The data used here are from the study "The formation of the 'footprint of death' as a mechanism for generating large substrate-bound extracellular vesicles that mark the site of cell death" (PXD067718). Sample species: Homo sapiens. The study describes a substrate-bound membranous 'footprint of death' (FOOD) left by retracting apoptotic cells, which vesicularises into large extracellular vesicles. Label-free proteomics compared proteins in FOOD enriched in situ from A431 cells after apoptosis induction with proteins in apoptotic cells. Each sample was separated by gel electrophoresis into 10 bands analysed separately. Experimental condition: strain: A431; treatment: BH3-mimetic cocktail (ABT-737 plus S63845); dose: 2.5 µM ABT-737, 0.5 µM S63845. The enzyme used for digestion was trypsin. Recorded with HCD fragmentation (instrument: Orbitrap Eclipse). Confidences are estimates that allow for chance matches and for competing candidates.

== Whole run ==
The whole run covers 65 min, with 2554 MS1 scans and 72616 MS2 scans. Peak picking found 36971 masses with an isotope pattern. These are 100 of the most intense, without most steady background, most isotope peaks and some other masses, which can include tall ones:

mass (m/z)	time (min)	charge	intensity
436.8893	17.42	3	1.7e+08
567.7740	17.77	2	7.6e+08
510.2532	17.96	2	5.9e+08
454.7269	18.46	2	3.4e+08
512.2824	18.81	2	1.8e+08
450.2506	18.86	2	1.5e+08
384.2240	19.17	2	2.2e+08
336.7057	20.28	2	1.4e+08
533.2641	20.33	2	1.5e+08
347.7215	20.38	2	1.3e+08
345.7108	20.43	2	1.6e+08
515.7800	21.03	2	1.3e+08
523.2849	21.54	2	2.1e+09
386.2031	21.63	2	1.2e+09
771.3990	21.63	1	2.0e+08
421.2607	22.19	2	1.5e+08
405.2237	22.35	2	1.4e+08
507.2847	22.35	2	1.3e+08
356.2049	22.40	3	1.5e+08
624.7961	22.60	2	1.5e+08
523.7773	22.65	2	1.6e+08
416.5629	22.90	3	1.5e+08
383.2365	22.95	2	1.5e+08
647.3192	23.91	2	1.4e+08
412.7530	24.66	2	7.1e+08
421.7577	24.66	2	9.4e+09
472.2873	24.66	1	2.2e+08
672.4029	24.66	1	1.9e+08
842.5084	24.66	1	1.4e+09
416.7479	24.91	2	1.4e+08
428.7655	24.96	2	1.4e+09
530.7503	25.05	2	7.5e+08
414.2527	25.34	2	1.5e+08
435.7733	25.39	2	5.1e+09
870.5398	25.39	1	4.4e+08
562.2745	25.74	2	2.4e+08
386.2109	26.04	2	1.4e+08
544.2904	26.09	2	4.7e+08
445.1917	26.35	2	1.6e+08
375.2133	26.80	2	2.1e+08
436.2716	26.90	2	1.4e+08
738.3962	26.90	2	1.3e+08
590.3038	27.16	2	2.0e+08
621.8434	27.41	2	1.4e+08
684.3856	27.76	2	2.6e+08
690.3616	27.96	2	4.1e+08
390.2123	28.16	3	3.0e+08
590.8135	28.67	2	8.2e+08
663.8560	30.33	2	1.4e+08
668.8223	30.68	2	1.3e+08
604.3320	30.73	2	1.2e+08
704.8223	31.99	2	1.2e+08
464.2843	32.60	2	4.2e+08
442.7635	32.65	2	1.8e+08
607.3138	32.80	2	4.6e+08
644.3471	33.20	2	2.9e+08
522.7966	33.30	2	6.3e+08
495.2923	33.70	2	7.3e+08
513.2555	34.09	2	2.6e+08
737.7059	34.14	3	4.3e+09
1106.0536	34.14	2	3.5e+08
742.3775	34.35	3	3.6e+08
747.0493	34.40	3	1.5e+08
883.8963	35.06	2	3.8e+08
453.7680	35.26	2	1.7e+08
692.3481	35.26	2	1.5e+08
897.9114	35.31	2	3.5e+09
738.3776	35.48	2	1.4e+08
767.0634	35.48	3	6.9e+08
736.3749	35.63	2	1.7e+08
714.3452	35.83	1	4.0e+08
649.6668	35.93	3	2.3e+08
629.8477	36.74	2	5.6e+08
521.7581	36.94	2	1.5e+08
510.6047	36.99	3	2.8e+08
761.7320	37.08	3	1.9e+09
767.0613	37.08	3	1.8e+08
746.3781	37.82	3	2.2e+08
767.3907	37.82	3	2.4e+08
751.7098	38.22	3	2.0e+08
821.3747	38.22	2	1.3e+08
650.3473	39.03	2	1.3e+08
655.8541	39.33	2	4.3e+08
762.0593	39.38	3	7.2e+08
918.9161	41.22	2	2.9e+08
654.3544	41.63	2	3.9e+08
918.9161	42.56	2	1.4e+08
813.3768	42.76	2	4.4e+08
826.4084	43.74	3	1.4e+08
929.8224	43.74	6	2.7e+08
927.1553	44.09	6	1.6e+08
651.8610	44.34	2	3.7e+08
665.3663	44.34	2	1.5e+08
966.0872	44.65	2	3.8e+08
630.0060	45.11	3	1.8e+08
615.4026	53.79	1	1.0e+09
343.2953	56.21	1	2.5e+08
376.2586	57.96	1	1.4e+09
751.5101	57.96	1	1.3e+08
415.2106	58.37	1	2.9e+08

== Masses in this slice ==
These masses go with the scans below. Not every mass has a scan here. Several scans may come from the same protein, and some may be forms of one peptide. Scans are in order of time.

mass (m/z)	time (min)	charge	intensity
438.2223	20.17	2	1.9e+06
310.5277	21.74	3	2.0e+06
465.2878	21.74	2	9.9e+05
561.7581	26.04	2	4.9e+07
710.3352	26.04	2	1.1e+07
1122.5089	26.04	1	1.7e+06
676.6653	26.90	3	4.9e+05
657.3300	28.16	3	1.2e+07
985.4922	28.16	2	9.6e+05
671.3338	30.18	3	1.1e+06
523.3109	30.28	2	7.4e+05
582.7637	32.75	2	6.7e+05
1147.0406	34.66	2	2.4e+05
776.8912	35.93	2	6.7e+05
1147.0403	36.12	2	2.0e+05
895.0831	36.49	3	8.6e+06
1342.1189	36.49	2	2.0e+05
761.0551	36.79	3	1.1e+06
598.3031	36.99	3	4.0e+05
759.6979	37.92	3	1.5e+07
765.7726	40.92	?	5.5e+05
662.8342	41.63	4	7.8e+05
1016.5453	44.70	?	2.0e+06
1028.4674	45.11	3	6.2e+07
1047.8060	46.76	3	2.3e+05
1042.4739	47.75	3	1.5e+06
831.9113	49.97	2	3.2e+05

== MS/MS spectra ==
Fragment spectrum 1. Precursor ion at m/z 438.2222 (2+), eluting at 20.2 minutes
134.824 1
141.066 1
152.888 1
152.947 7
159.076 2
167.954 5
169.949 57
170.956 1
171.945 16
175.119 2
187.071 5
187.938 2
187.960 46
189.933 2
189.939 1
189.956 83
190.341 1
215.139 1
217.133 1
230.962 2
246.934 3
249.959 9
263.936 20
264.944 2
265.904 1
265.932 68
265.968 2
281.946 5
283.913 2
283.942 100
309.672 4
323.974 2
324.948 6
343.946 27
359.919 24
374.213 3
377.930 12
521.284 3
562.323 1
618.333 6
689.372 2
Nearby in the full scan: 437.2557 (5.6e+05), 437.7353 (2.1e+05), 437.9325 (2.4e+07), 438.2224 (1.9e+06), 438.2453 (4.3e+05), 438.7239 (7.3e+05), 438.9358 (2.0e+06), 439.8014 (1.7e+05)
Ions assigned:
- 175.119: y_1
- 374.213: y_3
- 521.284: y_4
- 618.333: y_5
- 309.672: y_5(2+)
- 689.372: y_6
- 187.071: b_2
- 159.076: a_2
Assignment: GEAPFAQR [90%]

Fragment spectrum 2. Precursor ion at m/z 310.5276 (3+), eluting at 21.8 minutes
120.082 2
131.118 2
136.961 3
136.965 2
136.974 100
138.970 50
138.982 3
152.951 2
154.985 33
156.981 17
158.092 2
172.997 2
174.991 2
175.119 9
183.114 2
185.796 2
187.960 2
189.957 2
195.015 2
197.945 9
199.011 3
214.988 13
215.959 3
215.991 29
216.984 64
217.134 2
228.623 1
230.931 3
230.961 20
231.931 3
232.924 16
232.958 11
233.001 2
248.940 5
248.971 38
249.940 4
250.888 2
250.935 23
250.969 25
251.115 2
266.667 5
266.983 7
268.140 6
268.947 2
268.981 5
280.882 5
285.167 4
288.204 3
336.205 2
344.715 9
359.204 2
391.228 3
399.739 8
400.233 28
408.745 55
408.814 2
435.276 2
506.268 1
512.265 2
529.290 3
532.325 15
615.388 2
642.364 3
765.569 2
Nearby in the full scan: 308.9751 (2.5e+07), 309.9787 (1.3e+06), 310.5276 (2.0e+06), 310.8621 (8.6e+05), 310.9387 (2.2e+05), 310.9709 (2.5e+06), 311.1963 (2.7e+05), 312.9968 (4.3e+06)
Ions assigned:
- 175.119: y_1
- 288.204: y_2
- 435.276: y_3
- 532.325: y_4
- 266.667: y_4(2+)
- 344.715: y_5(2+)
- 408.745: y_6(2+)
- 642.364: b_5
- 158.092: y_1-NH3
- 336.205: y_5-NH3(2+)
- 400.233: y_6-NH3(2+)
- 120.082: imm(F)
Assignment: LQRPFLR [99%]

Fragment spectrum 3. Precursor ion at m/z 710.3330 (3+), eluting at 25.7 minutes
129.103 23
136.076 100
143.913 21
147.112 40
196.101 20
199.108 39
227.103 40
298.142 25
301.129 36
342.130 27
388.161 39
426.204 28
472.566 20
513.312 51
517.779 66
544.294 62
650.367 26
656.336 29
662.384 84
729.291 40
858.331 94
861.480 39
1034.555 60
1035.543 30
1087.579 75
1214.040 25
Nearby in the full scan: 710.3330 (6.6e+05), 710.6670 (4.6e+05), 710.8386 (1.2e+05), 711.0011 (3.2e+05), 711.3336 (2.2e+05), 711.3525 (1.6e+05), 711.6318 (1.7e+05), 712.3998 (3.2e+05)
Ions assigned:
- 147.112: y_1
- 662.384: y_6
- 861.480: y_8
- 1087.579: y_10
- 544.294: y_10(2+)
- 301.129: b_2
- 388.161: b_3
- 729.291: b_6
- 858.331: b_7
- 129.103: y_1-H2O
- 199.108: internal-PE-CO
- 227.103: internal-PE
- 298.142: internal-PEA
- 342.130: internal-PED
- 136.076: imm(Y)
Assignment: HYSPEDEPSPEAQPIAAYK [90%]

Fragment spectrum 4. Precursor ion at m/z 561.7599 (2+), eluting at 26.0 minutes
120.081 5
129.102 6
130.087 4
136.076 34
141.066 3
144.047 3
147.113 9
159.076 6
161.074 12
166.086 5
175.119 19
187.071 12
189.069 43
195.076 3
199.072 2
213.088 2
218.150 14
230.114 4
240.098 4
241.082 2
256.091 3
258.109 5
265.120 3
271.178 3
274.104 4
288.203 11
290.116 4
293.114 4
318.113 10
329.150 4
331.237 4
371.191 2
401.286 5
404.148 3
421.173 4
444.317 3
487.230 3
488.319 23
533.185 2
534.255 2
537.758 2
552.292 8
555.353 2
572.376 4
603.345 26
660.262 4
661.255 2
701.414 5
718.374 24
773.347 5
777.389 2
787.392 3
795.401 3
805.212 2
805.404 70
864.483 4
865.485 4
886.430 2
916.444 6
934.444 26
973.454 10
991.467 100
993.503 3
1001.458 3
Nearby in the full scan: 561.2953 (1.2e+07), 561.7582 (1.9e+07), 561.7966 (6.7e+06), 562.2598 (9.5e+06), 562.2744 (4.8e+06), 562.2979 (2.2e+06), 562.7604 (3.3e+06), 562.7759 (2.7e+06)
Ions assigned:
- 175.119: y_1
- 288.203: y_2
- 401.286: y_3
- 488.319: y_4
- 603.345: y_5
- 718.374: y_6
- 805.404: y_7
- 934.444: y_8
- 991.467: y_9
- 189.069: b_2
- 318.113: b_3
- 271.178: y_2-NH3
- 787.392: y_7-H2O
- 916.444: y_8-H2O
- 973.454: y_9-H2O
- 487.230: y_9-H2O(2+)
- 161.074: a_2
- 290.116: a_3
- 159.076: internal-GE-CO
- 187.071: internal-GE
- 256.091: internal-GES-H2O
- 274.104: internal-GES
Assignment: MGESDDSILR [99%]
Probable co-eluting peptide: QEYEQLIAK (2+, m/z 561.30): y_1 147.113, y_2 218.150, b_2 258.109, b_3 421.173, y_4 444.317, y_5 572.376, y_6 701.414, y_7 864.483

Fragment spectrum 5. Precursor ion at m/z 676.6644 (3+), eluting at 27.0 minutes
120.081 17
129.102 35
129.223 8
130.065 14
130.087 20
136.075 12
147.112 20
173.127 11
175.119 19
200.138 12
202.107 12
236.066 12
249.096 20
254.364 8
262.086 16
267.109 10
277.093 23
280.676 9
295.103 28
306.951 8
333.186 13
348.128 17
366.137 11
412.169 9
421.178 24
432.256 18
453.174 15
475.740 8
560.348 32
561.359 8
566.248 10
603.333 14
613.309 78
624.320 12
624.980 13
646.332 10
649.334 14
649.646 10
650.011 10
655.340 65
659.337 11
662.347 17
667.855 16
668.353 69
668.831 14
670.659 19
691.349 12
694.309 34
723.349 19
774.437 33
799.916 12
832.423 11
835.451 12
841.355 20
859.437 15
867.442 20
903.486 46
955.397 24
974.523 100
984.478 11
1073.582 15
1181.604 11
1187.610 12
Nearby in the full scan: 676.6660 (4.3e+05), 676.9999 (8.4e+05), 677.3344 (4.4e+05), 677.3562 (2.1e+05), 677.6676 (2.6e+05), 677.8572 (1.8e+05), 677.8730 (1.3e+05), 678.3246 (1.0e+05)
Ions assigned:
- 175.119: y_1
- 333.186: y_3
- 432.256: y_4
- 560.348: y_5
- 280.676: y_5(2+)
- 774.437: y_7
- 903.486: y_8
- 974.523: y_9
- 1073.582: y_10
- 867.442: y_16(2+)
- 624.320: y_17(3+)
- 295.103: b_2
- 366.137: b_3
- 453.174: b_4
- 566.248: b_5
- 694.309: b_6
- 841.355: b_7
- 421.178: b_7(2+)
- 955.397: b_8
- 659.337: y_12-NH3(2+)
- 723.349: y_13-NH3(2+)
- 277.093: b_2-H2O
- 348.128: b_3-H2O
- 412.169: b_7-H2O(2+)
- 267.109: a_2
- 670.659: prec-H2O(3+)
- 262.086: internal-M(ox)N
Assignment: (ac)-DHASIQM(ox)NVAEVDKVTGR [80%]

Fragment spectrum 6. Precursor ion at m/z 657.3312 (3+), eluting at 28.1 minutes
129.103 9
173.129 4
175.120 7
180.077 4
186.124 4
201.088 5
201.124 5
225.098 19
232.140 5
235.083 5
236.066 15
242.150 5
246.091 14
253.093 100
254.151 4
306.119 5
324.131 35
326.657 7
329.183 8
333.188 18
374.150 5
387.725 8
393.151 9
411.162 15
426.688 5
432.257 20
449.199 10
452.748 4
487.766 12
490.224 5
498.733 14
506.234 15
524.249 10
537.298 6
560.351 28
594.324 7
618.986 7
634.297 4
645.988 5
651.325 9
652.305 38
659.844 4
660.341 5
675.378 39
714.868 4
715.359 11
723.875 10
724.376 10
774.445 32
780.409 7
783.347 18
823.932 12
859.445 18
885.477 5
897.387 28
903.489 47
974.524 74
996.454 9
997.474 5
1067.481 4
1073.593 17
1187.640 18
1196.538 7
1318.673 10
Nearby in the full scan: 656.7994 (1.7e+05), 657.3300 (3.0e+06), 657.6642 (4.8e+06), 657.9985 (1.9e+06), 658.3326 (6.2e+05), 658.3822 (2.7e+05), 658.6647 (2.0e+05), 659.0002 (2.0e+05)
Ions assigned:
- 175.120: y_1
- 232.140: y_2
- 333.188: y_3
- 432.257: y_4
- 560.351: y_5
- 675.378: y_6
- 774.445: y_7
- 387.725: y_7(2+)
- 903.489: y_8
- 974.524: y_9
- 487.766: y_9(2+)
- 1073.593: y_10
- 537.298: y_10(2+)
- 1187.640: y_11
- 594.324: y_11(2+)
- 1318.673: y_12
- 659.844: y_12(2+)
- 723.875: y_13(2+)
- 780.409: y_14(2+)
- 823.932: y_15(2+)
- 859.445: y_16(2+)
- 618.986: y_17(3+)
- 253.093: b_2
- 324.131: b_3
- 411.162: b_4
- 524.249: b_5
- 652.305: b_6
- 326.657: b_6(2+)
- 783.347: b_7
- 897.387: b_8
- 449.199: b_8(2+)
- 996.454: b_9
- 498.733: b_9(2+)
- 1067.481: b_10
- 1196.538: b_11
- 329.183: y_6-H2O(2+)
- 885.477: y_8-H2O
- 714.868: y_13-H2O(2+)
- 715.359: y_13-NH3(2+)
- 235.083: b_2-H2O
- 306.119: b_3-H2O
- 393.151: b_4-H2O
- 506.234: b_5-H2O
- 634.297: b_6-H2O
- 490.224: b_9-NH3(2+)
- 225.098: a_2
- 651.325: prec-H2O(3+)
- 173.129: internal-SI-CO
- 201.088: internal-AE
- 201.124: internal-SI
- 242.150: internal-IQ
- 246.091: internal-MN
- 374.150: internal-QMN
- 660.341: y_12(2+) M+1
- 724.376: y_13(2+) M+1
Assignment: DHASIQMNVAEVDKVTGR [99%]

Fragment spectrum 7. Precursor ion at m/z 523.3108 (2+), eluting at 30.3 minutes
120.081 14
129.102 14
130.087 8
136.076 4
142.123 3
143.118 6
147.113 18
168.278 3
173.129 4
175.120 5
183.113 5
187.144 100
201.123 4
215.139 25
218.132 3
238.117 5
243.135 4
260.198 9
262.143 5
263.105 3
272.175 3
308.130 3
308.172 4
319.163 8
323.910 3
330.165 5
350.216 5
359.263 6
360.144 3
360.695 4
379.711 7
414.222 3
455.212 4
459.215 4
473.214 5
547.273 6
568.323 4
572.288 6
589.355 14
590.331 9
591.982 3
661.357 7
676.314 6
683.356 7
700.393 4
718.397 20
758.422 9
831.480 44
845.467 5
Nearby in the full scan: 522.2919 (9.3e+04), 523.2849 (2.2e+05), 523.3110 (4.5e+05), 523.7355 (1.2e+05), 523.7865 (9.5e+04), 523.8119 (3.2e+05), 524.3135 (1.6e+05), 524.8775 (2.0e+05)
Ions assigned:
- 147.113: y_1
- 260.198: y_2
- 359.263: y_3
- 589.355: y_5
- 718.397: y_6
- 831.480: y_7
- 215.139: b_2
- 129.102: y_1-H2O
- 130.087: y_1-NH3
- 700.393: y_6-H2O
- 187.144: a_2
- 243.135: internal-LE
- 330.165: internal-TEV
Assignment: TLLETEVIK [99%]

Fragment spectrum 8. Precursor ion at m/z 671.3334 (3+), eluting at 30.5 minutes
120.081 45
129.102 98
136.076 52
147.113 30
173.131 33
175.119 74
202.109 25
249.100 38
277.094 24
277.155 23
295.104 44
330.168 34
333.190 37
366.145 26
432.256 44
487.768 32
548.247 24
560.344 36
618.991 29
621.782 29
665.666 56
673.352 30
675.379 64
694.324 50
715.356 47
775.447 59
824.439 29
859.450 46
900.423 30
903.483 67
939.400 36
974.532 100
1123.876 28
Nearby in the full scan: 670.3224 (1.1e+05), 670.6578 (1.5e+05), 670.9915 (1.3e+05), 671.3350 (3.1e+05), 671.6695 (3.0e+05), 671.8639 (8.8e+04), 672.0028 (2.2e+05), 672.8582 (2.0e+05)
Against scan 6, this peptide measures about 42.01 Da heavier. Shared peaks include scan 6's y_4, y_5, y_6, y_8, y_9, y_9(2+), y_16(2+) and y_17(3+). Shifted by that mass: scan 6's b_2 to 295.104, b_3 to 366.145, b_6 to 694.324, b_8 to 939.400.
Ions assigned:
- 175.119: y_1
- 333.190: y_3
- 432.256: y_4
- 560.344: y_5
- 675.379: y_6
- 903.483: y_8
- 974.532: y_9
- 487.768: y_9(2+)
- 859.450: y_16(2+)
- 618.991: y_17(3+)
- 295.104: b_2
- 366.145: b_3
- 694.324: b_6
- 939.400: b_8
- 715.356: y_13-NH3(2+)
- 277.094: b_2-H2O
- 548.247: b_5-H2O
- 665.666: prec-NH3(3+)
Assignment: (ac)-DHASIQMNVAEVDKVTGR [90%]

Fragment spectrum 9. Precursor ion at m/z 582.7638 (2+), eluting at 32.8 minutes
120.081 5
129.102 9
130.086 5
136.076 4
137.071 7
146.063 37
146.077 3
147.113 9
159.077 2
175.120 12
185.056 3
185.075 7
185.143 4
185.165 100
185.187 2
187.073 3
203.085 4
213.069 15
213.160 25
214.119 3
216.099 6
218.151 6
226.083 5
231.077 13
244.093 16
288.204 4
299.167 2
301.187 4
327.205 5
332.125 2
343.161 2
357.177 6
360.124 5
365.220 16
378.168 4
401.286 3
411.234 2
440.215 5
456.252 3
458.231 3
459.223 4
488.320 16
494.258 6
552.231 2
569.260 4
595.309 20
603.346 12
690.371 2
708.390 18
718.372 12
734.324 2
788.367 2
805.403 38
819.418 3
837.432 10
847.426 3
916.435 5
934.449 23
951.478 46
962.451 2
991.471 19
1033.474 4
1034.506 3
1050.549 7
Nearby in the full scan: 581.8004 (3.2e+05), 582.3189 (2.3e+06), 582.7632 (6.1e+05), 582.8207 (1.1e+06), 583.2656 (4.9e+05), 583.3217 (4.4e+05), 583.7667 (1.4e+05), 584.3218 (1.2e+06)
Against scan 4, the neutral mass is about 42.01 Da heavier. Shared peaks include that scan's y_2, y_3, y_4, y_5, y_6, y_7, y_8 and y_9. Moved by the same mass: that scan's b_2 to 231.077, b_3 to 360.124.
Ions assigned:
- 175.120: y_1
- 288.204: y_2
- 401.286: y_3
- 488.320: y_4
- 603.346: y_5
- 718.372: y_6
- 805.403: y_7
- 934.449: y_8
- 991.471: y_9
- 231.077: b_2
- 360.124: b_3
- 788.367: y_7-NH3
- 916.435: y_8-H2O
- 213.069: b_2-H2O
- 146.063: a_1
- 203.085: a_2
- 332.125: a_3
Assignment: (ac)-MGESDDSILR [85%]

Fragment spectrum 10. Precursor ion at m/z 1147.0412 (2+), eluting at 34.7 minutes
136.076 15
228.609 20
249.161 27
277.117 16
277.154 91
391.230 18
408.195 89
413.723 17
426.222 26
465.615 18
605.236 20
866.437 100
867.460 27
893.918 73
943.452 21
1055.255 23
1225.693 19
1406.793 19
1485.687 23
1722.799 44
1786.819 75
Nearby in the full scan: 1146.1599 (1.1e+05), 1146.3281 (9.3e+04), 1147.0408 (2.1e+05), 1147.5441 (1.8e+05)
Ions assigned:
- 426.222: y_3
- 866.437: y_7
- 1786.819: y_16
- 893.918: y_16(2+)
- 943.452: y_17(2+)
- 277.154: b_2
- 408.195: b_3
- 249.161: a_2
- 136.076: imm(Y)
Assignment: YIMVPSGNM(ox)GVFDPTEIHNR [90%]

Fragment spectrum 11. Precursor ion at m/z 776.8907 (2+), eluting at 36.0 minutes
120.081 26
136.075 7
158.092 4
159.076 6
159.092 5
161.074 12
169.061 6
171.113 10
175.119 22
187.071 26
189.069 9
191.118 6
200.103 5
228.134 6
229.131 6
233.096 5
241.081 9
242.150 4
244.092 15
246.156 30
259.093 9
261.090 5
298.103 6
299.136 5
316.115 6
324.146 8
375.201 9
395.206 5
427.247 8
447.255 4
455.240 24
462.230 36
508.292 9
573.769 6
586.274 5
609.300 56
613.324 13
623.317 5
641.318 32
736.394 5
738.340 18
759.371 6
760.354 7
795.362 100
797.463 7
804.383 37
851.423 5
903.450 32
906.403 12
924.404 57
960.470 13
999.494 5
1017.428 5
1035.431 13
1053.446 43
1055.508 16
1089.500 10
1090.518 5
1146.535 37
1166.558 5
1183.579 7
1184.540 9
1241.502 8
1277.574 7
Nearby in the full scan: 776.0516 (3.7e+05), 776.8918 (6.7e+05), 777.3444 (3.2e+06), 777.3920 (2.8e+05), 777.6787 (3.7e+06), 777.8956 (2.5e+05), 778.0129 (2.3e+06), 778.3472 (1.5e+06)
Ions assigned:
- 175.119: y_1
- 395.206: y_3
- 508.292: y_4
- 623.317: y_5
- 736.394: y_6
- 851.423: y_7
- 1055.508: y_9
- 1183.579: y_10
- 171.113: b_2
- 242.150: b_3
- 158.092: y_1-NH3
- 1166.558: y_10-NH3
- 120.081: imm(F)
- 136.075: imm(Y)
Assignment: VAAQQGFDLDLGYR [90%]
Probable co-eluting peptide: AFVHWYVGEGMEEGEFSEAR (3+, m/z 777.34): y_2 246.156, y_3 375.201, b_4 455.240, y_4 462.230, y_5 609.300, b_5 641.318, y_6 738.340, y_7 795.362, b_6 804.383, b_7 903.450, y_8 924.404, b_8 960.470, y_9 1053.446, b_10 1146.535, b_11 1277.574

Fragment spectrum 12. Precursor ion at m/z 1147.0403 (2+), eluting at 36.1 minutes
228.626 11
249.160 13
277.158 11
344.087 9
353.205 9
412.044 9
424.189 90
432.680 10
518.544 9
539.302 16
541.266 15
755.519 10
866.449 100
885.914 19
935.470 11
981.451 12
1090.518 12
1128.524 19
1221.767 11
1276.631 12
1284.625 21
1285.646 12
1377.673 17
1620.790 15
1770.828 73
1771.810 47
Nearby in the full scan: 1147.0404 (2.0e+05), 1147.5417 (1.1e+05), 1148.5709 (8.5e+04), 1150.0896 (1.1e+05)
Ions assigned:
- 539.302: y_4
- 866.449: y_7
- 1128.524: y_9
- 1284.625: y_11
- 1770.828: y_16
- 885.914: y_16(2+)
- 277.158: b_2
- 424.189: b_3
- 249.160: a_2
Assignment: YIM(ox)VPSGNMGVFDPTEIHNR [90%]

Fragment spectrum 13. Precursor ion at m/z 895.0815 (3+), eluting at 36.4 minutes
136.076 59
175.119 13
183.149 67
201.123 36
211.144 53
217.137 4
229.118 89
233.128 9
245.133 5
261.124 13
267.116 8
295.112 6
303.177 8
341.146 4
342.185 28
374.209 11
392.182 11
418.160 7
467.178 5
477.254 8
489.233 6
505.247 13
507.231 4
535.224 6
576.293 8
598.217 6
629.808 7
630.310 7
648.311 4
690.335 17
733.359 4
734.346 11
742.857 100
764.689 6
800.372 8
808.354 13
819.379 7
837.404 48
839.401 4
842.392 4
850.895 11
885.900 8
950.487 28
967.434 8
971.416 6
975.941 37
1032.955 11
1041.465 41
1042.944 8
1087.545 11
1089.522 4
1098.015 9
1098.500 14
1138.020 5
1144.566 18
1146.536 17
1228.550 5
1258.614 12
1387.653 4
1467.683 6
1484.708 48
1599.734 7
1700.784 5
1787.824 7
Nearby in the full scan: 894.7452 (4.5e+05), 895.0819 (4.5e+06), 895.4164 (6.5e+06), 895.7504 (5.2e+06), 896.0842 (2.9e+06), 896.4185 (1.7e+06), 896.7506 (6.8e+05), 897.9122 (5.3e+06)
Ions assigned:
- 175.119: y_1
- 303.177: y_2
- 576.293: y_4
- 690.335: y_5
- 837.404: y_6
- 950.487: y_7
- 1087.545: y_8
- 1144.566: y_9
- 1258.614: y_10
- 629.808: y_10(2+)
- 1387.653: y_11
- 1484.708: y_12
- 742.857: y_12(2+)
- 1599.734: y_13
- 800.372: y_13(2+)
- 1700.784: y_14
- 850.895: y_14(2+)
- 1787.824: y_15
- 975.941: y_16(2+)
- 1041.465: y_17(2+)
- 1146.536: y_19(2+)
- 764.689: y_19(3+)
- 229.118: b_2
- 392.182: b_3
- 489.233: b_4
- 733.359: b_6
- 1467.683: y_12-NH3
- 734.346: y_12-NH3(2+)
- 885.900: y_15-NH3(2+)
- 967.434: y_16-NH3(2+)
- 1032.955: y_17-NH3(2+)
- 1138.020: y_19-NH3(2+)
- 201.123: a_2
- 183.149: internal-PI-CO
- 211.144: internal-PI
- 217.137: internal-IM-CO
- 233.128: internal-YP-CO
- 245.133: internal-IM
- 261.124: internal-YP
- 267.116: internal-MY-CO
- 295.112: internal-MY
- 341.146: internal-PEN
- 342.185: internal-PIM
- 374.209: internal-YPI
- 467.178: internal-YSTD
- 505.247: internal-YPIM
- 535.224: internal-PENGH
- 648.311: internal-PENGHI
- 136.076: imm(Y)
- 630.310: y_10(2+) M+1
Assignment: VEYPIMYSTDPENGHIFNC(cam)IQR [99%]

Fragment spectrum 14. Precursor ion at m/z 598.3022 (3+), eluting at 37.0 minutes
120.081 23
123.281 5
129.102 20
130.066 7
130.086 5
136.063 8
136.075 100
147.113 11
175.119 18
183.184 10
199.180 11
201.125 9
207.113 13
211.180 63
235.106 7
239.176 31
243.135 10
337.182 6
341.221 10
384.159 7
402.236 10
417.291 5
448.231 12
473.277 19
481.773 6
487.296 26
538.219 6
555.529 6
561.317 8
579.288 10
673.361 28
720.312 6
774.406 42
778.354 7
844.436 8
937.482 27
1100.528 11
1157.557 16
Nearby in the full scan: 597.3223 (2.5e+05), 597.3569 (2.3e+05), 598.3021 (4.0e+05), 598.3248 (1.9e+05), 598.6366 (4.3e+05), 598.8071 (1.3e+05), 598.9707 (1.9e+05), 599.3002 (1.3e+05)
Ions assigned:
- 175.119: y_1
- 487.296: y_4
- 673.361: y_6
- 337.182: y_6(2+)
- 774.406: y_7
- 937.482: y_8
- 1100.528: y_9
- 1157.557: y_10
- 579.288: y_10(2+)
- 239.176: b_2
- 402.236: b_3
- 473.277: b_4
- 211.180: a_2
- 207.113: internal-YA-CO
- 235.106: internal-YA
- 136.075: imm(Y)
Assignment: (+26)-VLYAYGYYTGEPSKR [85%]

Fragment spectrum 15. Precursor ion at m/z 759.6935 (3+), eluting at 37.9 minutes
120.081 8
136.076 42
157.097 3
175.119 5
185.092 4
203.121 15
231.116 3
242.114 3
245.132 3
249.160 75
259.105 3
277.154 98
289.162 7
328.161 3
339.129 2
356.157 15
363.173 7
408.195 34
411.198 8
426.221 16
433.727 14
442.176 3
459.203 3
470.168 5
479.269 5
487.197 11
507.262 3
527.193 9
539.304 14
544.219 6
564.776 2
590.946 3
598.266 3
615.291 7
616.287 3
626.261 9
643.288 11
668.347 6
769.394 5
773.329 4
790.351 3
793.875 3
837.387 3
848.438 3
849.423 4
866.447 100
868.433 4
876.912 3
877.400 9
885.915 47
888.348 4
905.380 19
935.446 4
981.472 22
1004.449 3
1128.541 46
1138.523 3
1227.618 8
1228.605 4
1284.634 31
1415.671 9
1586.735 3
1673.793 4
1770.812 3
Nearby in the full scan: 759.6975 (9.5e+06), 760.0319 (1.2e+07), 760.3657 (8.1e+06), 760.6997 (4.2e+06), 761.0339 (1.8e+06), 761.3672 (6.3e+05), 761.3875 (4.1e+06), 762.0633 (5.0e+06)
Compared with scan 12, the neutral mass is about 16.01 Da lighter. The peaks in common include scan 12's b_2, y_4, y_7, y_9, y_11, y_16 and y_16(2+).
Ions assigned:
- 175.119: y_1
- 289.162: y_2
- 426.221: y_3
- 539.304: y_4
- 668.347: y_5
- 769.394: y_6
- 866.447: y_7
- 433.727: y_7(2+)
- 981.472: y_8
- 1128.541: y_9
- 564.776: y_9(2+)
- 1227.618: y_10
- 1284.634: y_11
- 1415.671: y_12
- 1586.735: y_14
- 793.875: y_14(2+)
- 837.387: y_15(2+)
- 1770.812: y_16
- 885.915: y_16(2+)
- 935.446: y_17(2+)
- 277.154: b_2
- 408.195: b_3
- 507.262: b_4
- 848.438: y_7-H2O
- 849.423: y_7-NH3
- 876.912: y_16-H2O(2+)
- 877.400: y_16-NH3(2+)
- 249.160: a_2
- 479.269: a_4
- 157.097: internal-GV
- 185.092: internal-PS
- 203.121: internal-MV-CO
- 231.116: internal-MV
- 242.114: internal-PSG
- 245.132: internal-IM
- 259.105: internal-SGN
- 356.157: internal-PSGN
- 487.197: internal-PSGNM
- 544.219: internal-PSGNMG
- 120.081: imm(F)
- 136.076: imm(Y)
Assignment: YIMVPSGNMGVFDPTEIHNR [90%]

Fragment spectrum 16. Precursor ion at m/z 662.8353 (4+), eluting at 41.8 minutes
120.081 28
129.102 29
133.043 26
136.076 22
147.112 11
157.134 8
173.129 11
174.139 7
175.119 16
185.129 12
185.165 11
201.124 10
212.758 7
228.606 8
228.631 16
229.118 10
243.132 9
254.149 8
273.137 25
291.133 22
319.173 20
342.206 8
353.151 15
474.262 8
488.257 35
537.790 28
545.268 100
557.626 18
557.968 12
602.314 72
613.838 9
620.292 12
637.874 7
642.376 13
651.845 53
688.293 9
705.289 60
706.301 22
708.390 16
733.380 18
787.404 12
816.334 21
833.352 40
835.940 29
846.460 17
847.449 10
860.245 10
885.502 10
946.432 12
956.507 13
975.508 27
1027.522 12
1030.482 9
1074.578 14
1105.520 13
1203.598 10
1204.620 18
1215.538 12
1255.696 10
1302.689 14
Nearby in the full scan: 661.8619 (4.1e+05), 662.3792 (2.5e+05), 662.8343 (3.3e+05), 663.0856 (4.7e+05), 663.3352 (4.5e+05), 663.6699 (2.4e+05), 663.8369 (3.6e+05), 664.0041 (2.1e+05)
Ions assigned:
- 175.119: y_1
- 319.173: y_3
- 545.268: y_5
- 273.137: y_5(2+)
- 705.289: y_6
- 353.151: y_6(2+)
- 833.352: y_7
- 946.432: y_8
- 620.292: b_5
- 733.380: b_6
- 846.460: b_7
- 975.508: b_8
- 488.257: b_8(2+)
- 1074.578: b_9
- 537.790: b_9(2+)
- 1203.598: b_10
- 602.314: b_10(2+)
- 1302.689: b_11
- 651.845: b_11(2+)
- 708.390: b_12(2+)
- 816.334: y_7-NH3
- 1215.538: y_11-H2O
- 201.124: internal-EV-CO
- 229.118: internal-EV
- 243.132: internal-LE
- 133.043: imm(C(cam))
Assignment: TMHHLLLEVEVIEGTLQC(cam)PESGR [99%]

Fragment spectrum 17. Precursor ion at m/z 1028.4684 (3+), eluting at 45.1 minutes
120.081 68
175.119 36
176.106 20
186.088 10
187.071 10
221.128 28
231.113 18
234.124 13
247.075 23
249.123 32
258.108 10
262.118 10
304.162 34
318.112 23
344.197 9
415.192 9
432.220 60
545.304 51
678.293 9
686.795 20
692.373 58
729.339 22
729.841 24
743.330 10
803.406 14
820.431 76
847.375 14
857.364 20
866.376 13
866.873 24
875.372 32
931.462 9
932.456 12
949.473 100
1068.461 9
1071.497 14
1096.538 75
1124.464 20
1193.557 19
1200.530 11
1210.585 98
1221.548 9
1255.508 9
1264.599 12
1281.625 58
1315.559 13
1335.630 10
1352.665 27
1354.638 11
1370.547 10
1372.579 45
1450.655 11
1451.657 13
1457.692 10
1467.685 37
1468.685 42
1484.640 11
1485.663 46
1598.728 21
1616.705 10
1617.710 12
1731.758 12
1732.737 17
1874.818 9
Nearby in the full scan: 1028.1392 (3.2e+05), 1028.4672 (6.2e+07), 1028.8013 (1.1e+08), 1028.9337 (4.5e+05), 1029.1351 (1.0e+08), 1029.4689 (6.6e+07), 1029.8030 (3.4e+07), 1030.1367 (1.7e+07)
Ions assigned:
- 175.119: y_1
- 304.162: y_2
- 432.220: y_3
- 545.304: y_4
- 692.373: y_5
- 820.431: y_6
- 949.473: y_7
- 1096.538: y_8
- 1210.585: y_9
- 1281.625: y_10
- 1352.665: y_11
- 1467.685: y_12
- 1598.728: y_13
- 249.123: b_2
- 875.372: b_7
- 1071.497: b_9
- 1200.530: b_10
- 1315.559: b_11
- 1372.579: b_12
- 686.795: b_12(2+)
- 1485.663: b_13
- 743.330: b_13(2+)
- 1616.705: b_14
- 866.376: b_15(2+)
- 415.192: y_3-NH3
- 803.406: y_6-NH3
- 931.462: y_7-H2O
- 932.456: y_7-NH3
- 1193.557: y_9-NH3
- 1264.599: y_10-NH3
- 1335.630: y_11-NH3
- 1450.655: y_12-NH3
- 231.113: b_2-H2O
- 344.197: b_3-H2O
- 857.364: b_7-H2O
- 221.128: a_2
- 847.375: a_7
- 186.088: internal-AN
- 187.071: internal-DA
- 234.124: internal-NF-CO
- 247.075: internal-MD
- 258.108: internal-EQ
- 262.118: internal-NF
- 318.112: internal-MDA
- 120.081: imm(F)
- 866.873: b_15(2+) M+1
- 1451.657: y_12-NH3 M+1
- 1468.685: y_12 M+1
- 1617.710: b_14 M+1
Assignment: FTLDC(cam)THPVEDGIMDAANFEQFLQER [99%]

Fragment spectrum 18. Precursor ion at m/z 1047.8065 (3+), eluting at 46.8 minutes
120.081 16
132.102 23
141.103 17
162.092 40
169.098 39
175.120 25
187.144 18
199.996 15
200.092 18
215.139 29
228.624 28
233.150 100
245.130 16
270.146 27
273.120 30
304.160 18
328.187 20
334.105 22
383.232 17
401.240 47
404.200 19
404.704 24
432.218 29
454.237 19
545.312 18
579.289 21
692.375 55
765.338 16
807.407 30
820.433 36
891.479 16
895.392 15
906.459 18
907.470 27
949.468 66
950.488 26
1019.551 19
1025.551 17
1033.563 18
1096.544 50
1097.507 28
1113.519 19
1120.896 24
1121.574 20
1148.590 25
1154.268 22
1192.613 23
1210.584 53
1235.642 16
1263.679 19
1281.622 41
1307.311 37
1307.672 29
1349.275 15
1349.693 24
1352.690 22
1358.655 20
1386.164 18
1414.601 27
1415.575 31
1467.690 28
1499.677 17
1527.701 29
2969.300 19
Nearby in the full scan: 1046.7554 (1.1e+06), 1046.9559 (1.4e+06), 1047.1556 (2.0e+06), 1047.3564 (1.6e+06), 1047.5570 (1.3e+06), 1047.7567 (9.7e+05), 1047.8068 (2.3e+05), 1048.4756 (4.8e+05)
Compared with scan 17, this peptide measures about 58.01 Da heavier. Recurring here: scan 17's y_4, y_5, y_6, y_7, y_8, y_9, y_10 and y_12. Moved by the same mass, divided by the ion's charge: that scan's b_15(2+) to 895.392.
Ions assigned:
- 175.120: y_1
- 304.160: y_2
- 432.218: y_3
- 545.312: y_4
- 692.375: y_5
- 820.433: y_6
- 949.468: y_7
- 1096.544: y_8
- 1210.584: y_9
- 1281.622: y_10
- 1467.690: y_12
- 1113.519: b_9
- 1414.601: b_12
- 1527.701: b_13
- 895.392: b_15(2+)
- 273.120: b_2-H2O
- 162.092: a_1
- 334.105: internal-M(ox)DA
- 120.081: imm(F)
Assignment: (ac)-FTLDC(cam)THPVEDGIM(ox)DAANFEQFLQER [80%]

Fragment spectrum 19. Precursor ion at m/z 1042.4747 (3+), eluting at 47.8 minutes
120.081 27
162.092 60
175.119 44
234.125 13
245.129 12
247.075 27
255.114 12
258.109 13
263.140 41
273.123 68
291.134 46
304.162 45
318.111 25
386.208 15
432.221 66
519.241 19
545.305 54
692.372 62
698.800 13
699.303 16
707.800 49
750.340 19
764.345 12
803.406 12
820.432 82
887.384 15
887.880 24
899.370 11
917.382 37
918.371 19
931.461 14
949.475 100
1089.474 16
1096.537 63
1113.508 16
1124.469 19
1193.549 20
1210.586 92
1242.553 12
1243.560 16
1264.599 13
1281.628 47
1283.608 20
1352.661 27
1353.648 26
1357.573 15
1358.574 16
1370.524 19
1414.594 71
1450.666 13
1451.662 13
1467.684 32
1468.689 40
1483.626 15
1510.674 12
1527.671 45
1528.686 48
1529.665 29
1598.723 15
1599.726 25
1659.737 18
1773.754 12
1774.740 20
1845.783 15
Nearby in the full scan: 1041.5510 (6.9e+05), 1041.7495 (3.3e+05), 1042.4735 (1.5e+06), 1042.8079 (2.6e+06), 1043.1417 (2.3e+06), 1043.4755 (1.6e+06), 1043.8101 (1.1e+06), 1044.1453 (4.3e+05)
Against scan 17, the neutral mass is about 42.02 Da heavier. The peaks in common include that scan's y_6, y_7, y_8, y_9, y_10, y_11, y_12 and y_13. Shifted by that mass: scan 17's b_2 to 291.134, b_7 to 917.382, b_9 to 1113.508, b_10 to 1242.553, b_11 to 1357.573.
Ions assigned:
- 175.119: y_1
- 304.162: y_2
- 432.221: y_3
- 545.305: y_4
- 692.372: y_5
- 820.432: y_6
- 949.475: y_7
- 1096.537: y_8
- 1210.586: y_9
- 1281.628: y_10
- 1352.661: y_11
- 1467.684: y_12
- 1598.723: y_13
- 291.134: b_2
- 519.241: b_4
- 917.382: b_7
- 1113.508: b_9
- 1242.553: b_10
- 1357.573: b_11
- 1414.594: b_12
- 707.800: b_12(2+)
- 1527.671: b_13
- 764.345: b_13(2+)
- 1773.754: b_15
- 887.384: b_15(2+)
- 803.406: y_6-NH3
- 931.461: y_7-H2O
- 1193.549: y_9-NH3
- 1264.599: y_10-NH3
- 1450.666: y_12-NH3
- 273.123: b_2-H2O
- 386.208: b_3-H2O
- 899.370: b_7-H2O
- 698.800: b_12-H2O(2+)
- 162.092: a_1
- 263.140: a_2
- 247.075: internal-MD
- 258.109: internal-EQ
- 318.111: internal-MDA
- 120.081: imm(F)
- 699.303: b_12-H2O(2+) M+1
- 887.880: b_15(2+) M+1
- 1243.560: b_10 M+1
- 1358.574: b_11 M+1
- 1451.662: y_12-NH3 M+1
- 1468.689: y_12 M+1
- 1528.686: b_13 M+1
- 1599.726: y_13 M+1
Assignment: (ac)-FTLDC(cam)THPVEDGIMDAANFEQFLQER [60%]

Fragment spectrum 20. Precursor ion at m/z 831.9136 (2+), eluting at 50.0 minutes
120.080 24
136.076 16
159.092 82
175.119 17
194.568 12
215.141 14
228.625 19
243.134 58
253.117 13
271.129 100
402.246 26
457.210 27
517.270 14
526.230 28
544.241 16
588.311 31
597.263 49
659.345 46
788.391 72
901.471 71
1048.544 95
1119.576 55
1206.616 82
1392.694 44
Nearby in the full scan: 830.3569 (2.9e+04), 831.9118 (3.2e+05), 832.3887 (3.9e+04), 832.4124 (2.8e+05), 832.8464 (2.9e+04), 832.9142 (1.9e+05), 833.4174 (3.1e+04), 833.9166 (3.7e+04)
Ions assigned:
- 175.119: y_1
- 402.246: y_3
- 517.270: y_4
- 588.311: y_5
- 659.345: y_6
- 788.391: y_7
- 901.471: y_8
- 1048.544: y_9
- 1119.576: y_10
- 1206.616: y_11
- 1392.694: y_12
- 271.129: b_2
- 457.210: b_3
- 544.241: b_4
- 253.117: b_2-H2O
- 526.230: b_4-H2O
- 597.263: b_5-H2O
- 243.134: a_2
- 120.080: imm(F)
- 159.092: imm(W)
Assignment: (ac)-VEWSAFLEAADNLR [85%]

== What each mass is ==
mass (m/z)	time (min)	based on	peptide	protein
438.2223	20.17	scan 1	GEAPFAQR	COA3
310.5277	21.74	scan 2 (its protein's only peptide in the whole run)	LQRPFLR	MARVELD1 (rests on one peptide)
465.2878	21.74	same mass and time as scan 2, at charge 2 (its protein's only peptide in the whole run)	LQRPFLR	MARVELD1 (rests on one peptide)
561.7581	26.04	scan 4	MGESDDSILR	RPS21
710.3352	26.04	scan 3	HYSPEDEPSPEAQPIAAYK	Uncharacterized protein FLJ45252 (Q6ZSR9)
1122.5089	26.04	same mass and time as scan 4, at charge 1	MGESDDSILR	RPS21
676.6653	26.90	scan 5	(ac)-DHASIQM(ox)NVAEVDKVTGR (uncertain)	RPS21, if the peptide is right
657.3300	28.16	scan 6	DHASIQMNVAEVDKVTGR	RPS21
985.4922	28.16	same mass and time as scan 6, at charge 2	DHASIQMNVAEVDKVTGR	RPS21
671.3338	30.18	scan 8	(ac)-DHASIQMNVAEVDKVTGR	RPS21
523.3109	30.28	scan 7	TLLETEVIK	AP4S1
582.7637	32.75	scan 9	(ac)-MGESDDSILR	RPS21
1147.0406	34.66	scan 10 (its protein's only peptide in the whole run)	YIMVPSGNM(ox)GVFDPTEIHNR	CNIH4 (rests on one peptide)
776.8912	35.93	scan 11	VAAQQGFDLDLGYR	ZMIZ1
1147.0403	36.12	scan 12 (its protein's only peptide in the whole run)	YIM(ox)VPSGNMGVFDPTEIHNR	CNIH4 (rests on one peptide)
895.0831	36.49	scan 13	VEYPIMYSTDPENGHIFNC(cam)IQR	MGST3
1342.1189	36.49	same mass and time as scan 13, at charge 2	VEYPIMYSTDPENGHIFNC(cam)IQR	MGST3
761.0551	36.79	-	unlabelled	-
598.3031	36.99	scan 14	(+26)-VLYAYGYYTGEPSKR	MGST3
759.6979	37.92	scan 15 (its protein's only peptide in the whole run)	YIMVPSGNMGVFDPTEIHNR	CNIH4 (rests on one peptide)
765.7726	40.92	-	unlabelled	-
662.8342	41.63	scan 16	TMHHLLLEVEVIEGTLQC(cam)PESGR	TRMT112
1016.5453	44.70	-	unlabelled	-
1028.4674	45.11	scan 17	FTLDC(cam)THPVEDGIMDAANFEQFLQER	RPL22
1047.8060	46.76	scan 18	(ac)-FTLDC(cam)THPVEDGIM(ox)DAANFEQFLQER (uncertain)	RPL22, if the peptide is right
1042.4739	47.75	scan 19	(ac)-FTLDC(cam)THPVEDGIMDAANFEQFLQER (uncertain)	RPL22, if the peptide is right
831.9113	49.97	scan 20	(ac)-VEWSAFLEAADNLR	TRMT112

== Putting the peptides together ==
- Scans 4, 6, 8 and 9: 2 peptides of Small ribosomal subunit protein eS21 (RPS21, P63220). These scans cover residues 28-45 and 62-71 of its 83 residues. Scan 5 may belong here too.
- Scans 13 and 14: 2 peptides of Glutathione S-transferase 3, mitochondrial (MGST3, O14880). These scans cover residues 38-59 and 98-112 of its 152 residues.
- Scans 16 and 20: 2 peptides of Multifunctional methyltransferase subunit TRM112-like protein (TRMT112, Q9UI30). These scans cover residues 49-62 and 83-105 of its 125 residues.